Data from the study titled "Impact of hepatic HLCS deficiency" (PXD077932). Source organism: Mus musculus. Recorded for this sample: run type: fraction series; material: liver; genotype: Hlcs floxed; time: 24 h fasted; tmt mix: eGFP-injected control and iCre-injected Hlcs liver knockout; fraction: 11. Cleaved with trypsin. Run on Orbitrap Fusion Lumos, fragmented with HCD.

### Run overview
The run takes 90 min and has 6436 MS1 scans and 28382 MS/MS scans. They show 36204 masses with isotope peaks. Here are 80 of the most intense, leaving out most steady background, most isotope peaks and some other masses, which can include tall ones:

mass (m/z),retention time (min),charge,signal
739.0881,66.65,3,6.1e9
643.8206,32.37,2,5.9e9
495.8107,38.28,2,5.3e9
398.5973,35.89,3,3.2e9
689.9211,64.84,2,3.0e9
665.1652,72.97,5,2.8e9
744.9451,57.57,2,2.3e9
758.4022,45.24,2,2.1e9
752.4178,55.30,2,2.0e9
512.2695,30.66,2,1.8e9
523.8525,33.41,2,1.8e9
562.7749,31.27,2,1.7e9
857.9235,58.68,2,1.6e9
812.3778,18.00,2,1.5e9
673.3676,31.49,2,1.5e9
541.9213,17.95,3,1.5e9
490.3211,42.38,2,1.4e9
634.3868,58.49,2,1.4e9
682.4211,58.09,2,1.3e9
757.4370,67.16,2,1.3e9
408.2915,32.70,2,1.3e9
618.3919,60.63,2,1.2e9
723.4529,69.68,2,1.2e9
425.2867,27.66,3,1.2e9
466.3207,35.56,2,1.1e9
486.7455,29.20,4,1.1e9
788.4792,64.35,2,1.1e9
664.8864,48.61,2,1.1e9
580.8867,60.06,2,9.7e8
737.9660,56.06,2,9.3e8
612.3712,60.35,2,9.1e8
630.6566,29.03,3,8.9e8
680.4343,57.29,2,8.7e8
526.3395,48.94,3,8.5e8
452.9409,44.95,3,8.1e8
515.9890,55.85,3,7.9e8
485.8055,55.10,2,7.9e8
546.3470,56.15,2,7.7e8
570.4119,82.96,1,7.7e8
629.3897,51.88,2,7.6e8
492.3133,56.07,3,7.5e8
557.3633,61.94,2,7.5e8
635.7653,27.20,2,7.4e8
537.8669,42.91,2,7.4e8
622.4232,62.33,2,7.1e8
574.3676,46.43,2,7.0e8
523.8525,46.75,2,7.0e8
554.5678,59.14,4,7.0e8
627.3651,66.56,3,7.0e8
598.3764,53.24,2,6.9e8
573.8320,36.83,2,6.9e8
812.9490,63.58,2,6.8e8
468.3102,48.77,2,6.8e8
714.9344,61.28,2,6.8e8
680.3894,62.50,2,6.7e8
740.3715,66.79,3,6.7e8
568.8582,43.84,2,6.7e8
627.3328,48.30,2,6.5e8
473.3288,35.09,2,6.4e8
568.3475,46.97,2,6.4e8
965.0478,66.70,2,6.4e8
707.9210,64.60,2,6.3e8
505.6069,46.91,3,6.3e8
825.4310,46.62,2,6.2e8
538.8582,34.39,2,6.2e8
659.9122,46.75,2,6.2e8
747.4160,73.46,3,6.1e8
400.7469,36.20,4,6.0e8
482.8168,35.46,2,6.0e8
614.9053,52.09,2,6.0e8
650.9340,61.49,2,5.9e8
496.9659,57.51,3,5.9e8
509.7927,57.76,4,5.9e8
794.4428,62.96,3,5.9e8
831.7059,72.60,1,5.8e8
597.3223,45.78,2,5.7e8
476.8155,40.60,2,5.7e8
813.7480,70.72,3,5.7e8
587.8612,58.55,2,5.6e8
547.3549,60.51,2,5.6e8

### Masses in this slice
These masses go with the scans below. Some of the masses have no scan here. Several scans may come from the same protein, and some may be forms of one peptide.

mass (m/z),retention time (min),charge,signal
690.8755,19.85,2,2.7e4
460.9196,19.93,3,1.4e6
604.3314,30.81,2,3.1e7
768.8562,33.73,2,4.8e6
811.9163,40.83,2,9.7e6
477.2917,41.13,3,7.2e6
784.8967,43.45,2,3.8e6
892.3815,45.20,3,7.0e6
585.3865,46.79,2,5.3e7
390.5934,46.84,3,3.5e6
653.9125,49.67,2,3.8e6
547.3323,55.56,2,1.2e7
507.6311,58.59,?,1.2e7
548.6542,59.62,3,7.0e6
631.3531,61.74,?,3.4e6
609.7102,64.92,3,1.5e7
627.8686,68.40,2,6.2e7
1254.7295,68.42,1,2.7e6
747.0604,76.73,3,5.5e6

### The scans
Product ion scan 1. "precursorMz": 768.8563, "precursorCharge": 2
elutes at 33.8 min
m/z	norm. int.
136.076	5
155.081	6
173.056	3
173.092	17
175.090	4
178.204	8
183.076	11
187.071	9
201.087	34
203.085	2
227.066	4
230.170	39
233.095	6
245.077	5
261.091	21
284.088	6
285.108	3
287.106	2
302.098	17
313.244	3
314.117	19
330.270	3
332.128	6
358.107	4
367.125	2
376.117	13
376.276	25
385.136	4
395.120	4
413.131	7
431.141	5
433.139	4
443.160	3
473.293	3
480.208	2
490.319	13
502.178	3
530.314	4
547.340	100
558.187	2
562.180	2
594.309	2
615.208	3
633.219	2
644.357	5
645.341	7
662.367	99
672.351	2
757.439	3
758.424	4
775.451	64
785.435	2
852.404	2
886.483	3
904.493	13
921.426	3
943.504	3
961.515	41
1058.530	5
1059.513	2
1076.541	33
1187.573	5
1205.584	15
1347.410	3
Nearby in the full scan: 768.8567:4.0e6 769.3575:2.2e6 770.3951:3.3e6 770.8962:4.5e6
Ranked matches:
#1 EAMEDGEIDGNK[+229.1629]: confident
Labelled peaks:
y1: 376.276
y2: 490.319
y3: 547.340
y4: 662.367
y5: 775.451
y6: 904.493
y7: 961.515
y8: 1076.541
y9: 1205.584
b2: 201.087
b3: 332.128
b6: 633.219
y2-NH3: 473.293
y3-NH3: 530.314
y4-H2O: 644.357
y4-NH3: 645.341
y5-H2O: 757.439
y5-NH3: 758.424
y6-H2O: 886.483
y7-H2O: 943.504
y8-H2O: 1058.530
y8-NH3: 1059.513
y9-H2O: 1187.573
b2-H2O: 183.076
b3-H2O: 314.117
b4-H2O: 443.160
b5-H2O: 558.187
b6-H2O: 615.208
a2: 173.092
int(DG): 173.056
int(AM-CO): 175.090
int(GE): 187.071
int(AM): 203.085
int(ED-H2O): 227.066
int(ME-CO): 233.095
int(ED): 245.077
int(ME): 261.091
int(EDG-H2O): 284.088
int(EDG): 302.098
int(MED-H2O): 358.107
int(MED): 376.117
int(EDGE): 431.141
int(MEDG): 433.139
cleaved tag: 230.170

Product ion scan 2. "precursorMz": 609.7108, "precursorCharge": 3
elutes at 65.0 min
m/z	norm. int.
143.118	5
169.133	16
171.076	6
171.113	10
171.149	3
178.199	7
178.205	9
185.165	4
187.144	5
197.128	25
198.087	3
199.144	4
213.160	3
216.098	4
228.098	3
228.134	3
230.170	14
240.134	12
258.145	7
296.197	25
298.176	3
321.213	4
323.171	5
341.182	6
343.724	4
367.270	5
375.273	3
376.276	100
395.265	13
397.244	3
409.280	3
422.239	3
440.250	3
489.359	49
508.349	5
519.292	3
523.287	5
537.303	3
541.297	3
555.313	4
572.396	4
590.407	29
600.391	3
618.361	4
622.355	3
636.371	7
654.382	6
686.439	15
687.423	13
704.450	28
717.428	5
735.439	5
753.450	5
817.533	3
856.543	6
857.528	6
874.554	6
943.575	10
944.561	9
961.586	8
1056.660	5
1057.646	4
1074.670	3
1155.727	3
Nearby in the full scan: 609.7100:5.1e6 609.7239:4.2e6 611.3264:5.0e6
Ranked matches:
#1 IGSTPVVVLSGLNTIK[+229.1629]: confident
Labelled peaks:
y1: 376.276
y2: 489.359
y3: 590.407
y4: 704.450
y5: 817.533
y6: 874.554
y7: 961.586
y8: 1074.670
y11^2+: 686.439
b2: 171.113
b3: 258.145
b6: 555.313
b7: 654.382
b8: 753.450
y3-H2O: 572.396
y4-NH3: 687.423
y4-H2O^2+: 343.724
y6-H2O: 856.543
y7-H2O: 943.575
y7-NH3: 944.561
y8-H2O: 1056.660
y8-NH3: 1057.646
y9-H2O: 1155.727
b3-H2O: 240.134
b4-H2O: 341.182
b6-H2O: 537.303
b7-H2O: 636.371
b8-H2O: 735.439
a2: 143.118
int(PV-CO): 169.133
int(VV-CO): 171.149
int(VL-CO): 185.165
int(PV): 197.128
int(NT-H2O): 198.087
int(VV): 199.144
int(VL): 213.160
int(NT): 216.098
int(LN): 228.134
int(PVV): 296.197
int(TPV): 298.176
int(PVVV): 395.265
int(TPVV): 397.244
int(PVVVL): 508.349
cleaved tag: 230.170

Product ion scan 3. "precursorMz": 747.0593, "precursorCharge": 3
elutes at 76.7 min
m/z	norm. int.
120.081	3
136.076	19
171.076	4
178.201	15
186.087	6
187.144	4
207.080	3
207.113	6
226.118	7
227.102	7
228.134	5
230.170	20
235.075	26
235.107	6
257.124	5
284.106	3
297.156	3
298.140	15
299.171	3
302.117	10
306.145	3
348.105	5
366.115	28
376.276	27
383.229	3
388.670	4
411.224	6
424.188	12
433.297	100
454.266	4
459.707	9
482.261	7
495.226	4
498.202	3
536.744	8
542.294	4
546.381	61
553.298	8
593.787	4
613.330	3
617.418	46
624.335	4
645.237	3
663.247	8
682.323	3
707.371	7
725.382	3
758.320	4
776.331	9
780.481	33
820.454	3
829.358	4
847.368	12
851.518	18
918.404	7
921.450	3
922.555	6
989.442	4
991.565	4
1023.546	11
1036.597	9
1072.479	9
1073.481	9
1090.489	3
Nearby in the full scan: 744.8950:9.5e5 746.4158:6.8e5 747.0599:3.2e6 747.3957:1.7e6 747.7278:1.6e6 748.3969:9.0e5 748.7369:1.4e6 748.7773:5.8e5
Ranked matches:
#1 M[+15.9949]SMPEALAAATINAAYALGK[+229.1629]: fairly confident
Labelled peaks:
y1: 376.276
y2: 433.297
y3: 546.381
y4: 617.418
y5: 780.481
y6: 851.518
y7: 922.555
y8: 1036.597
b2: 235.075
b3: 366.115
b6: 663.247
b7: 776.331
b8: 847.368
b9: 918.404
b10: 989.442
b11: 1090.489
b2-CH4SO: 171.076
b3-CH4SO: 302.117
b3-H2O: 348.105
b6-H2O: 645.237
b7-H2O: 758.320
b8-H2O: 829.358
b11-H2O: 1072.479
a2: 207.080
int(NA): 186.087
int(AY-CO): 207.113
int(PE): 227.102
int(IN): 228.134
int(AY): 235.107
int(NAA): 257.124
int(PEA): 298.140
int(INA): 299.171
int(AAY): 306.145
int(PEAL): 411.224
int(PEALA): 482.261
int(PEALAA): 553.298
Imm-Y: 136.076
cleaved tag: 230.170
b11-H2O 13C: 1073.481

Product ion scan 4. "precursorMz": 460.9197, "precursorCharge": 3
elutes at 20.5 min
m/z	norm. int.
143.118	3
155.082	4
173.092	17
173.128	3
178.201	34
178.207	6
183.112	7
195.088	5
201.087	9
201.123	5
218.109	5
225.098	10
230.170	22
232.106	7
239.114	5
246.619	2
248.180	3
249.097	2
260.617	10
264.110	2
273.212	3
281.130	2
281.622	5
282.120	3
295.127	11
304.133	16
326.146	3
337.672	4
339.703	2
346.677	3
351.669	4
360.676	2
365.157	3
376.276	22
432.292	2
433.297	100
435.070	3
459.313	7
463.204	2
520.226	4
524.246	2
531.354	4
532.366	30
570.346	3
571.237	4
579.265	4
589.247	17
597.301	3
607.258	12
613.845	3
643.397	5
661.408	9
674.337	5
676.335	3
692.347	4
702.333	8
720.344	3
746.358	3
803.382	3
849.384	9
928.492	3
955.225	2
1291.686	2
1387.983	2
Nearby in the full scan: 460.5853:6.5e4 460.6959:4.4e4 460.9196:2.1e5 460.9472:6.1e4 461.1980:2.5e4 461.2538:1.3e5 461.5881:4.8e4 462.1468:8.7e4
Ranked matches:
#1 SHTHGSLEVGK[+229.1629]: confident
Labelled peaks:
y1: 376.276
y2: 433.297
y3: 532.366
y4: 661.408
b2: 225.098
b3: 326.146
b4: 463.204
b4^2+: 232.106
b5: 520.226
b5^2+: 260.617
b6: 607.258
b6^2+: 304.133
b7: 720.344
b7^2+: 360.676
b8: 849.384
y4-H2O: 643.397
b6-H2O: 589.247
b6-H2O^2+: 295.127
b7-H2O: 702.333
b7-H2O^2+: 351.669
a6: 579.265
a7: 692.347
int(SL-CO): 173.128
int(SL-H2O): 183.112
int(HG): 195.088
int(SL): 201.123
int(HT): 239.114
int(HGS-H2O): 264.110
int(HGS): 282.120
cleaved tag: 230.170

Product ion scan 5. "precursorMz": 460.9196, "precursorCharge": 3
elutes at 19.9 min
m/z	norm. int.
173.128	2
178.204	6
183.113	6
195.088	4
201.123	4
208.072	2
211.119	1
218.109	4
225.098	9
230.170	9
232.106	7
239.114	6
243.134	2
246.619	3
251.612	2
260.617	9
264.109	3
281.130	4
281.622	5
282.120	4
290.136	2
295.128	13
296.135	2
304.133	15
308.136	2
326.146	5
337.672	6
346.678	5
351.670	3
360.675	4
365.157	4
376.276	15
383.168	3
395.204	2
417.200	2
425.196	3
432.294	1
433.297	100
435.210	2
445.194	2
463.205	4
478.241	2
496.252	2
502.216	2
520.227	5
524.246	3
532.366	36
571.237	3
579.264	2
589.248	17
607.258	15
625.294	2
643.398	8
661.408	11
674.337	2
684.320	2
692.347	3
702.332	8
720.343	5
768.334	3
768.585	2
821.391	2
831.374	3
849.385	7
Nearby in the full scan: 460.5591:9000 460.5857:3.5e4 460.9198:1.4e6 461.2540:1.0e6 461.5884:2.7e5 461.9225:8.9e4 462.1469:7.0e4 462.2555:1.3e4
The same precursor as scan 4. Shared peaks include that scan's b6^2+, b7, b7^2+, b8, y1, y2, y3 and y4.
Ranked matches:
#1 SHTHGSLEVGK[+229.1629]: confident
Labelled peaks:
y1: 376.276
y2: 433.297
y3: 532.366
y4: 661.408
b2: 225.098
b3: 326.146
b4: 463.205
b4^2+: 232.106
b5: 520.227
b5^2+: 260.617
b6: 607.258
b6^2+: 304.133
b7: 720.343
b7^2+: 360.675
b8: 849.385
b8^2+: 425.196
y4-H2O: 643.398
b3-H2O: 308.136
b4-H2O: 445.194
b5-H2O: 502.216
b5-H2O^2+: 251.612
b6-H2O: 589.248
b6-H2O^2+: 295.128
b7-H2O: 702.332
b7-H2O^2+: 351.670
b8-H2O: 831.374
a4: 435.210
a6: 579.264
a7: 692.347
a8: 821.391
int(SL-CO): 173.128
int(SL-H2O): 183.113
int(HG): 195.088
int(SL): 201.123
int(HT-CO): 211.119
int(HT): 239.114
int(LE): 243.134
int(HGS-H2O): 264.109
int(HGS): 282.120
int(THG): 296.135
int(THGS): 383.168
int(HGSL): 395.204
cleaved tag: 230.170

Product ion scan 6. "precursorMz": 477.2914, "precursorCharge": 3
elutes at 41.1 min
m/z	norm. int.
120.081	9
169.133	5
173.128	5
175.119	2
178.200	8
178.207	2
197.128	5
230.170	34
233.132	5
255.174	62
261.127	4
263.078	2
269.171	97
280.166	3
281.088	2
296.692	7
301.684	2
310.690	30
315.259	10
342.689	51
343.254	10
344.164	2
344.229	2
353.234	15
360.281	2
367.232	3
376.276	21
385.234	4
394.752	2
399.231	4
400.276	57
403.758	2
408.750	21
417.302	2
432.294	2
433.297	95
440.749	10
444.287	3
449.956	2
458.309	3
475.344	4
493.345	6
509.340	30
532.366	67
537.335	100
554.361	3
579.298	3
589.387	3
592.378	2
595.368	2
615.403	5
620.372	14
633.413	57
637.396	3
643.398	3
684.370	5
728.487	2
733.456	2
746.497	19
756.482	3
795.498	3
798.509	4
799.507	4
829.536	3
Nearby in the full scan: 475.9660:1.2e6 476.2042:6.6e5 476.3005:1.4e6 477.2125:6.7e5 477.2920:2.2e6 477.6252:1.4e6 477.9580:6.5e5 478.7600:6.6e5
Ranked matches:
#1 [+229.1629]-IGHM[+15.9949]LTVGK[+229.1629]: confident
Labelled peaks:
y1: 376.276
y2: 433.297
y3: 532.366
y4: 633.413
y5: 746.497
b1: 343.254
b2: 400.276
b3: 537.335
b3^2+: 269.171
b4: 684.370
b4^2+: 342.689
b5^2+: 399.231
y4-H2O: 615.403
y5-H2O: 728.487
y6-CH4SO: 829.536
b4-CH4SO: 620.372
b5-CH4SO: 733.456
b6-H2O^2+: 440.749
a1: 315.259
a3: 509.340
int(M[+15.9949]L-CO): 233.132
int(M[+15.9949]L): 261.127
cleaved tag: 230.170

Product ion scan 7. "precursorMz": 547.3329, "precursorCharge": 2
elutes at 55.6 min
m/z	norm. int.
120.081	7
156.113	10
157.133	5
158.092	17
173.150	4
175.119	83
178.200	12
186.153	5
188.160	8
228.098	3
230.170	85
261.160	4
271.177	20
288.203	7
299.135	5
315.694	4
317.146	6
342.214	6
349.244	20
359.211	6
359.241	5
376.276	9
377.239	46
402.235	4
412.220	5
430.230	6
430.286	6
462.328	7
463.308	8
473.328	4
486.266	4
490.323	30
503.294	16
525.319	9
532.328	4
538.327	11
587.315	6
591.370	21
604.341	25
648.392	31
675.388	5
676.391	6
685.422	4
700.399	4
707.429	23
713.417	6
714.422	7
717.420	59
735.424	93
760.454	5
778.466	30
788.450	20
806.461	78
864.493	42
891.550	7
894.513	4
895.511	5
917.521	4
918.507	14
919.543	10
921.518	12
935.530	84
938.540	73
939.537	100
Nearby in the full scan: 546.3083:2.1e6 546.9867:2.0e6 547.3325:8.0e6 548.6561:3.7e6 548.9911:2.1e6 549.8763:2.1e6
Ranked matches:
#1 [+229.1629]-FLTGSALR: confident
Labelled peaks:
y1: 175.119
y2: 288.203
y3: 359.241
y5: 503.294
y6: 604.341
y7: 717.420
b1: 377.239
b2: 490.323
b3: 591.370
b4: 648.392
b5: 735.424
b6: 806.461
b7: 919.543
y1-NH3: 158.092
y2-NH3: 271.177
y3-NH3: 342.214
y5-NH3: 486.266
y6-NH3: 587.315
y7-NH3: 700.399
b6-H2O: 788.450
a1: 349.244
a2: 462.328
a5: 707.429
a6: 778.466
a7: 891.550
precursor-H2O^2+: 538.327
int(TGSA): 317.146
Imm-F: 120.081
cleaved tag: 230.170

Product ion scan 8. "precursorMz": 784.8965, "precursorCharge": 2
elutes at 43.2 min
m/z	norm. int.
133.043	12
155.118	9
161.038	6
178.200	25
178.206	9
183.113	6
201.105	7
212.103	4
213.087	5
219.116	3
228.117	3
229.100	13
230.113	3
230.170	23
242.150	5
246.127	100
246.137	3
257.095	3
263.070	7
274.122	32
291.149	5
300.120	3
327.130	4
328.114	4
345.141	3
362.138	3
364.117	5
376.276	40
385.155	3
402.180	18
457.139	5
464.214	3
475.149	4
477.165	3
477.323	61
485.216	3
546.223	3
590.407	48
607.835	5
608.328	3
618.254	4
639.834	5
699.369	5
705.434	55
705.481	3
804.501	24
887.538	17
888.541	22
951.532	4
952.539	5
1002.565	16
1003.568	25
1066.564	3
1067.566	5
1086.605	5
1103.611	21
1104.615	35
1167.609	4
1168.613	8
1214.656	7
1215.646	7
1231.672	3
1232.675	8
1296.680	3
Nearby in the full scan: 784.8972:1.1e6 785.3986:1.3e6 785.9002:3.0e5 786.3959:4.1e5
Ranked matches:
#1 C[+57.0215]LQTDM[+15.9949]VDITK[+229.1629]: confident
Labelled peaks:
y1: 376.276
y2: 477.323
y3: 590.407
y4: 705.434
y5: 804.501
y6: 951.532
y7: 1066.564
y8: 1167.609
b2: 274.122
b3: 402.180
b5: 618.254
y6-CH4SO: 887.538
y7-CH4SO: 1002.565
y8-CH4SO: 1103.611
y9-CH4SO: 1231.672
b3-NH3: 385.155
b4-H2O: 485.216
a1: 133.043
a2: 246.127
int(QT-H2O): 212.103
int(QT): 230.113
int(LQ): 242.150
int(DM[+15.9949]): 263.070
int(QTD-H2O): 327.130
int(QTD): 345.141
int(DM[+15.9949]V): 362.138
int(TDM[+15.9949]): 364.117
int(DM[+15.9949]VD): 477.165
cleaved tag: 230.170

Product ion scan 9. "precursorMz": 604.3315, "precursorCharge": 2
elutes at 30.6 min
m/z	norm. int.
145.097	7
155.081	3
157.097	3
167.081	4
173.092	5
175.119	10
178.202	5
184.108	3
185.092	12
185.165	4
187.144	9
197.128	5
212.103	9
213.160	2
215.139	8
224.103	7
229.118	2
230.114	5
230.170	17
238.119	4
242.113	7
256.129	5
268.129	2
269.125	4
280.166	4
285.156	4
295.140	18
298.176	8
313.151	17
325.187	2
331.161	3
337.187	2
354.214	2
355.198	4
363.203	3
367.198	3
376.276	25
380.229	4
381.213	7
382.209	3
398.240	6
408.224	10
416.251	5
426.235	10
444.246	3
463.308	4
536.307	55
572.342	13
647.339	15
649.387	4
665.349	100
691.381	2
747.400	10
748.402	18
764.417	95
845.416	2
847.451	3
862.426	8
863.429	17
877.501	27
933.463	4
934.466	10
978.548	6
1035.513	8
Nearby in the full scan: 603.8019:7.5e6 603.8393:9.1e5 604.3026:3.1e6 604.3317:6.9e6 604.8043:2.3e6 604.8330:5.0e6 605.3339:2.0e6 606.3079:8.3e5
Ranked matches:
#1 AGTTLVEC[+57.0215]K[+229.1629]: confident
Labelled peaks:
y1: 376.276
y2: 536.307
y3: 665.349
y4: 764.417
y5: 877.501
y6: 978.548
b3: 230.114
b4: 331.161
b5: 444.246
y3-H2O: 647.339
b3-H2O: 212.103
b4-H2O: 313.151
b5-H2O: 426.235
a5: 416.251
int(LV-CO): 185.165
int(TL-CO): 187.144
int(TL-H2O): 197.128
int(LV): 213.160
int(TL): 215.139
int(VE): 229.118
cleaved tag: 230.170

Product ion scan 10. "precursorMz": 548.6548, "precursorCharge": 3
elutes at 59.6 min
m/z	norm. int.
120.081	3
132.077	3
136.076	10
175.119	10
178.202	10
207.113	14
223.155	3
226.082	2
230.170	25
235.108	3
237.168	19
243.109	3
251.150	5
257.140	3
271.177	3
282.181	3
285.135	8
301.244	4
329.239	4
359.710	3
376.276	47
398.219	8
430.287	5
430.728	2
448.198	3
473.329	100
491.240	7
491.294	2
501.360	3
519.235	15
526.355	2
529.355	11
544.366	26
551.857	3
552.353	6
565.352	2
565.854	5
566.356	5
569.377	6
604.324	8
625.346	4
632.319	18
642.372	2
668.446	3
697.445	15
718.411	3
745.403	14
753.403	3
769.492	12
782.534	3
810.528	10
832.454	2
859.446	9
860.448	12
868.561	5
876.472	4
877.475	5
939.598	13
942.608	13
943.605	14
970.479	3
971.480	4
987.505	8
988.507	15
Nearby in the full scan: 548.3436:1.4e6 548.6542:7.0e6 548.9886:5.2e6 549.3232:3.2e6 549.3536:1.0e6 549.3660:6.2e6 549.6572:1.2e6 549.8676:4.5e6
Ranked matches:
#1 AYFHLLNQIAPK[+229.1629]: confident
Labelled peaks:
y1: 376.276
y2: 473.329
y2^2+: 237.168
y3: 544.366
b2: 235.108
b4: 519.235
b5: 632.319
b6: 745.403
b7: 859.446
b8: 987.505
y3-H2O: 526.355
b8-NH3: 970.479
a2: 207.113
a4: 491.240
a5: 604.324
int(HL-CO): 223.155
int(NQ): 243.109
int(HL): 251.150
int(FH-CO): 257.140
int(IAP): 282.181
int(FH): 285.135
int(FHL): 398.219
int(YFH): 448.198
Imm-F: 120.081
Imm-Y: 136.076
cleaved tag: 230.170

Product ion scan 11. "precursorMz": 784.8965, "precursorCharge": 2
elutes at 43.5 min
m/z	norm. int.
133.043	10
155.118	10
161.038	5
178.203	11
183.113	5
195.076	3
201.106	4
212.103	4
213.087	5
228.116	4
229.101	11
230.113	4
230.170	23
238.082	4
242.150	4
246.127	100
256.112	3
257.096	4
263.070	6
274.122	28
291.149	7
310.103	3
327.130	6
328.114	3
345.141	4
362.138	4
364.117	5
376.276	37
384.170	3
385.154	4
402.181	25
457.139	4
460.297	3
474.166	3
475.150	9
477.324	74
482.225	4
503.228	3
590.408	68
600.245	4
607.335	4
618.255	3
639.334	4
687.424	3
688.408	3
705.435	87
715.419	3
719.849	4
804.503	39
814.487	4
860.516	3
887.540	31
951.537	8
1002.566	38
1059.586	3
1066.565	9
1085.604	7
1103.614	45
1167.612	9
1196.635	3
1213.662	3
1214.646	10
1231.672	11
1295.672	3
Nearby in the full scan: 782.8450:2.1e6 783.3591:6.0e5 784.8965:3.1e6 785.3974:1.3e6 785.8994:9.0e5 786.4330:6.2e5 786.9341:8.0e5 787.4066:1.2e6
Same precursor as scan 8 and at about the same time. The peaks in common include that scan's y1, y2, y3, y4, y5, y6, y7 and y8.
Ranked matches:
#1 C[+57.0215]LQTDM[+15.9949]VDITK[+229.1629]: confident
Labelled peaks:
y1: 376.276
y2: 477.324
y3: 590.408
y4: 705.435
y5: 804.503
y6: 951.537
y7: 1066.565
y8: 1167.612
y9: 1295.672
b2: 274.122
b3: 402.181
b4: 503.228
b5: 618.255
y2-NH3: 460.297
y4-H2O: 687.424
y4-NH3: 688.408
y6-CH4SO: 887.540
y7-CH4SO: 1002.566
y8-CH4SO: 1103.614
y9-CH4SO: 1231.672
y9-H2O^2+: 639.334
b2-H2O: 256.112
b3-H2O: 384.170
b3-NH3: 385.154
b5-H2O: 600.245
a1: 133.043
a2: 246.127
int(QT-H2O): 212.103
int(QT): 230.113
int(LQ): 242.150
int(DM[+15.9949]): 263.070
int(QTD-H2O): 327.130
int(QTD): 345.141
int(DM[+15.9949]V): 362.138
int(TDM[+15.9949]): 364.117
cleaved tag: 230.170

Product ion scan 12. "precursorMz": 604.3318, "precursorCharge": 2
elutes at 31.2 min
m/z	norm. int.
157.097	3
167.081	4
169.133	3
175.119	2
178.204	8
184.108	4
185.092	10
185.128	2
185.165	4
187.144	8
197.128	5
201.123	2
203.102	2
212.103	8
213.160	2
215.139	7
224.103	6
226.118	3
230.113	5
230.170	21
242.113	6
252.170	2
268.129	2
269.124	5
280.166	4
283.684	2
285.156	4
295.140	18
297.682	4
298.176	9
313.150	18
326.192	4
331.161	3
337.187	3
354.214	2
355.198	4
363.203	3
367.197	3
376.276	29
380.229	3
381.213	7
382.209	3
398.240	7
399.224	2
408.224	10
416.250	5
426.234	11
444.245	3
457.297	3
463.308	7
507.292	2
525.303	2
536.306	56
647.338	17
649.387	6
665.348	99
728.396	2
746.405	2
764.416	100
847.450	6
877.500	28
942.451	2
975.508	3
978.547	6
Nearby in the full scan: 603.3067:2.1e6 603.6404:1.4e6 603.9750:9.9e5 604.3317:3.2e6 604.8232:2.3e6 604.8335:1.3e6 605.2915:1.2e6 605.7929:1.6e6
Same precursor as scan 9. The peaks in common include that scan's b4, b5, y1, y2, y3, y4, y5 and y6.
Ranked matches:
#1 AGTTLVEC[+57.0215]K[+229.1629]: confident
Labelled peaks:
y1: 376.276
y2: 536.306
y3: 665.348
y4: 764.416
y5: 877.500
y6: 978.547
b3: 230.113
b4: 331.161
b5: 444.245
y3-H2O: 647.338
y4-H2O: 746.405
b3-H2O: 212.103
b4-H2O: 313.150
b5-H2O: 426.234
b6-H2O: 525.303
a5: 416.250
int(TT-H2O): 185.092
int(LV-CO): 185.165
int(TL-CO): 187.144
int(TL-H2O): 197.128
int(TT): 203.102
int(LV): 213.160
int(TL): 215.139
cleaved tag: 230.170

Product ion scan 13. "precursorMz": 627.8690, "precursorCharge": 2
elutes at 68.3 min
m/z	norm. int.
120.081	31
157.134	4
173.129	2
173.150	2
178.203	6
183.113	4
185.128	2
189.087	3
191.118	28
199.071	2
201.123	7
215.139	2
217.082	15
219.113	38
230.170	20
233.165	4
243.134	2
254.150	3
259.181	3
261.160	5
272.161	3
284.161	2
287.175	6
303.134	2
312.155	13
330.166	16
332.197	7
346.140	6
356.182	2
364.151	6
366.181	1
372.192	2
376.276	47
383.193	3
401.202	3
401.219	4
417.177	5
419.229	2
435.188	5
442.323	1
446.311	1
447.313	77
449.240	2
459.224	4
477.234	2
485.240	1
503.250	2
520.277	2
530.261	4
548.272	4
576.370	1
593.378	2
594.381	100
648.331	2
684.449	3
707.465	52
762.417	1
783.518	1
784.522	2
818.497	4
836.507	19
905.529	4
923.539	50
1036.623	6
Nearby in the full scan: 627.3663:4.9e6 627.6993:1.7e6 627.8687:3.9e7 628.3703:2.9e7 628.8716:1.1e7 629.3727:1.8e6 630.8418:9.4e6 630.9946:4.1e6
Ranked matches:
#1 FAISELFAK[+229.1629]: confident
Labelled peaks:
y1: 376.276
y2: 447.313
y3: 594.381
y4: 707.465
y5: 836.507
y6: 923.539
y7: 1036.623
b2: 219.113
b3: 332.197
b4: 419.229
b5: 548.272
y3-H2O: 576.370
y5-H2O: 818.497
y6-H2O: 905.529
b4-H2O: 401.219
b5-H2O: 530.261
a2: 191.118
a5: 520.277
int(AI-CO): 157.134
int(IS-CO): 173.129
int(IS-H2O): 183.113
int(AI): 185.128
int(SE-CO): 189.087
int(SE-H2O): 199.071
int(IS): 201.123
int(EL-CO): 215.139
int(SE): 217.082
int(LF-CO): 233.165
int(EL): 243.134
int(AIS-H2O): 254.150
int(LF): 261.160
int(AIS): 272.161
int(ISE-H2O): 312.155
int(ISE): 330.166
int(AISE): 401.202
int(SELF): 477.234
Imm-F: 120.081
cleaved tag: 230.170

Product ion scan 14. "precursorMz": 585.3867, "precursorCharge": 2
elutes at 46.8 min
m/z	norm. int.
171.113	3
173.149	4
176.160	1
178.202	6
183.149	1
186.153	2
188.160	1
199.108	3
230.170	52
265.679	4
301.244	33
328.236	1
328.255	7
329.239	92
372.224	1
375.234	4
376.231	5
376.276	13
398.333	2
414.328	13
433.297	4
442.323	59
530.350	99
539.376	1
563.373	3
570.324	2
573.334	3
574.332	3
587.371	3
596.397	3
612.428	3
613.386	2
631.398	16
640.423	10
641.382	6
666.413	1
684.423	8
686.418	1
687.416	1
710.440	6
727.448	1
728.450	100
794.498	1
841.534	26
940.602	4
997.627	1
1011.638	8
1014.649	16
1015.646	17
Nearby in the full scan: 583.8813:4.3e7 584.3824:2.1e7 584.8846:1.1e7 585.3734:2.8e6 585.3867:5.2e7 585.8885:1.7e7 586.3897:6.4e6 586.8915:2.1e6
Ranked matches:
#1 [+229.1629]-VIPTPGK[+229.1629]: confident
Labelled peaks:
y1: 376.276
y2: 433.297
y3: 530.350
y4: 631.398
y5: 728.450
y6: 841.534
b1: 329.239
b2: 442.323
b3: 539.376
b4: 640.423
b6: 794.498
y4-H2O: 613.386
y5-H2O: 710.440
a1: 301.244
a2: 414.328
a4: 612.428
int(PT-CO): 171.113
int(PT): 199.108
cleaved tag: 230.170

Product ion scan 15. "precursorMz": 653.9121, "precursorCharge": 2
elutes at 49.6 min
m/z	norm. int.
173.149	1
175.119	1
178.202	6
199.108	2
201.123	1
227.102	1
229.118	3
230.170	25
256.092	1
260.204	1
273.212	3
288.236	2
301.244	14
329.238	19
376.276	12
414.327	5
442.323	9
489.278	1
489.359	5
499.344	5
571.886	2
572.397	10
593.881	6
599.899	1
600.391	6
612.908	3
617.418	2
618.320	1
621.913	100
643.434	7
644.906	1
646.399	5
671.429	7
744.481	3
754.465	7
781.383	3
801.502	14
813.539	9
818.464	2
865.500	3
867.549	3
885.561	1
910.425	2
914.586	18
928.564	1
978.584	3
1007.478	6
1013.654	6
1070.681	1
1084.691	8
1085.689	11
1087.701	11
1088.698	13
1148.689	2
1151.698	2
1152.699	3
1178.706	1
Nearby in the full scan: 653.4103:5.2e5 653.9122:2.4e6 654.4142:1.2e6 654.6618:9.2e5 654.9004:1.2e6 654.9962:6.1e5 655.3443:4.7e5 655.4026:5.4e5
Ranked matches:
#1 [+229.1629]-VIGTAM[+15.9949]IK[+229.1629]: confident
Labelled peaks:
y1: 376.276
y2: 489.359
y6: 865.500
y7: 978.584
b1: 329.238
b2: 442.323
b3: 499.344
b4: 600.391
b5: 671.429
b6: 818.464
y5-CH4SO: 744.481
y6-CH4SO: 801.502
y7-CH4SO: 914.586
b6-CH4SO: 754.465
b7-CH4SO: 867.549
a1: 301.244
a2: 414.327
a4: 572.397
a5: 643.434
precursor-CH4SO^2+: 621.913
precursor-H2O^2+: 644.906
cleaved tag: 230.170

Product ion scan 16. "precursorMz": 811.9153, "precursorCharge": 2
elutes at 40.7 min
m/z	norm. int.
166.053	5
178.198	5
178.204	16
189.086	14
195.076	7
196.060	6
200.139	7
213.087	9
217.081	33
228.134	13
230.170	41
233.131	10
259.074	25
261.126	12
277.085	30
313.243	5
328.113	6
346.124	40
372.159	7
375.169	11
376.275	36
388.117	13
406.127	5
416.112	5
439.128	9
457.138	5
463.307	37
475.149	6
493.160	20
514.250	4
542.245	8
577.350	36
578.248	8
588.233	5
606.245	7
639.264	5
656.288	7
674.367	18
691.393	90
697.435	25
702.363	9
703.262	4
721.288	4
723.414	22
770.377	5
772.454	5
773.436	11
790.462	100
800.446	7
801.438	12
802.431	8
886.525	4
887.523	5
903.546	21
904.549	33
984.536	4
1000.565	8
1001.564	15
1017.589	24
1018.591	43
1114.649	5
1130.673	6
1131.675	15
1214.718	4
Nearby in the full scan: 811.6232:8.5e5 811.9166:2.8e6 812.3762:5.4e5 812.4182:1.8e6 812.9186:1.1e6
Ranked matches:
#1 SEEM[+15.9949]LNIVNNSK[+229.1629]: confident
Labelled peaks:
y1: 376.275
y2: 463.307
y3: 577.350
y4: 691.393
y5: 790.462
y6: 903.546
y7: 1017.589
y8: 1130.673
b2: 217.081
b3: 346.124
b4: 493.160
b5: 606.245
y4-NH3: 674.367
y5-H2O: 772.454
y5-NH3: 773.436
y6-NH3: 886.525
y7-NH3: 1000.565
b3-H2O: 328.113
b4-H2O: 475.149
b5-CH4SO: 542.245
b5-H2O: 588.233
b6-CH4SO: 656.288
b6-NH3: 703.262
a2: 189.086
a5: 578.248
int(LN-CO): 200.139
int(LN): 228.134
int(M[+15.9949]L-CO): 233.131
int(EM[+15.9949]-H2O): 259.074
int(M[+15.9949]L): 261.126
int(EM[+15.9949]): 277.085
int(M[+15.9949]LN): 375.169
int(EEM[+15.9949]-H2O): 388.117
int(EEM[+15.9949]): 406.127
cleaved tag: 230.170
y6-NH3 13C: 887.523

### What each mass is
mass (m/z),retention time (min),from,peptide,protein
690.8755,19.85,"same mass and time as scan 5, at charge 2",SHTHGSLEVGK[+229.1629],Amdhd1
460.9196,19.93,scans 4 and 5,SHTHGSLEVGK[+229.1629],Amdhd1
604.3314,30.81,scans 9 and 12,AGTTLVEC[+57.0215]K[+229.1629],Amdhd1
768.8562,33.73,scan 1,EAMEDGEIDGNK[+229.1629],Ncl
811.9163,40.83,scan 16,SEEM[+15.9949]LNIVNNSK[+229.1629],Cyp1a2
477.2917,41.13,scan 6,[+229.1629]-IGHM[+15.9949]LTVGK[+229.1629],Cyp1a2 (or a close relative)
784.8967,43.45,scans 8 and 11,C[+57.0215]LQTDM[+15.9949]VDITK[+229.1629],Nat8f1
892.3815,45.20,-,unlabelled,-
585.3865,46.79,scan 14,[+229.1629]-VIPTPGK[+229.1629],Ncl (or a close relative)
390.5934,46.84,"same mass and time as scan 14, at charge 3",[+229.1629]-VIPTPGK[+229.1629],Ncl (or a close relative)
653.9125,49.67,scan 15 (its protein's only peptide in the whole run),[+229.1629]-VIGTAM[+15.9949]IK[+229.1629],Mrps17 (rests on one peptide)
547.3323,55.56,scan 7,[+229.1629]-FLTGSALR,Amdhd1
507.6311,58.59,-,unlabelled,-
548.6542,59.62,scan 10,AYFHLLNQIAPK[+229.1629],Pls3 (or a close relative)
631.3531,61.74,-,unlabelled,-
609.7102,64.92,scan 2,IGSTPVVVLSGLNTIK[+229.1629],Cyp1a2 (or a close relative)
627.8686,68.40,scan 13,FAISELFAK[+229.1629],Ncl
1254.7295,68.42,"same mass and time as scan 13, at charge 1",FAISELFAK[+229.1629],Ncl
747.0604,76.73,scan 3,M[+15.9949]SMPEALAAATINAAYALGK[+229.1629],Amdhd1

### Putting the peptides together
- Scans 1, 13 and 14: 3 peptides of Nucleolin (Ncl, P09405). These scans cover residues 103-109, 327-335 and 625-636 of its 707 residues. 1 of the peptides could also come from a close relative.
- Scans 2, 6 and 16: 3 peptides of Cytochrome P450 1A2 (Cyp1a2, P00186). These scans cover residues 50-58, 79-94 and 212-223 of its 513 residues. 2 of the peptides could also come from a close relative.
- Scans 3, 4, 5, 7, 9 and 12: 4 peptides of Probable imidazolonepropionase (Amdhd1, Q9DBA8). These scans cover residues 25-32, 148-156 and 357-387 of its 426 residues.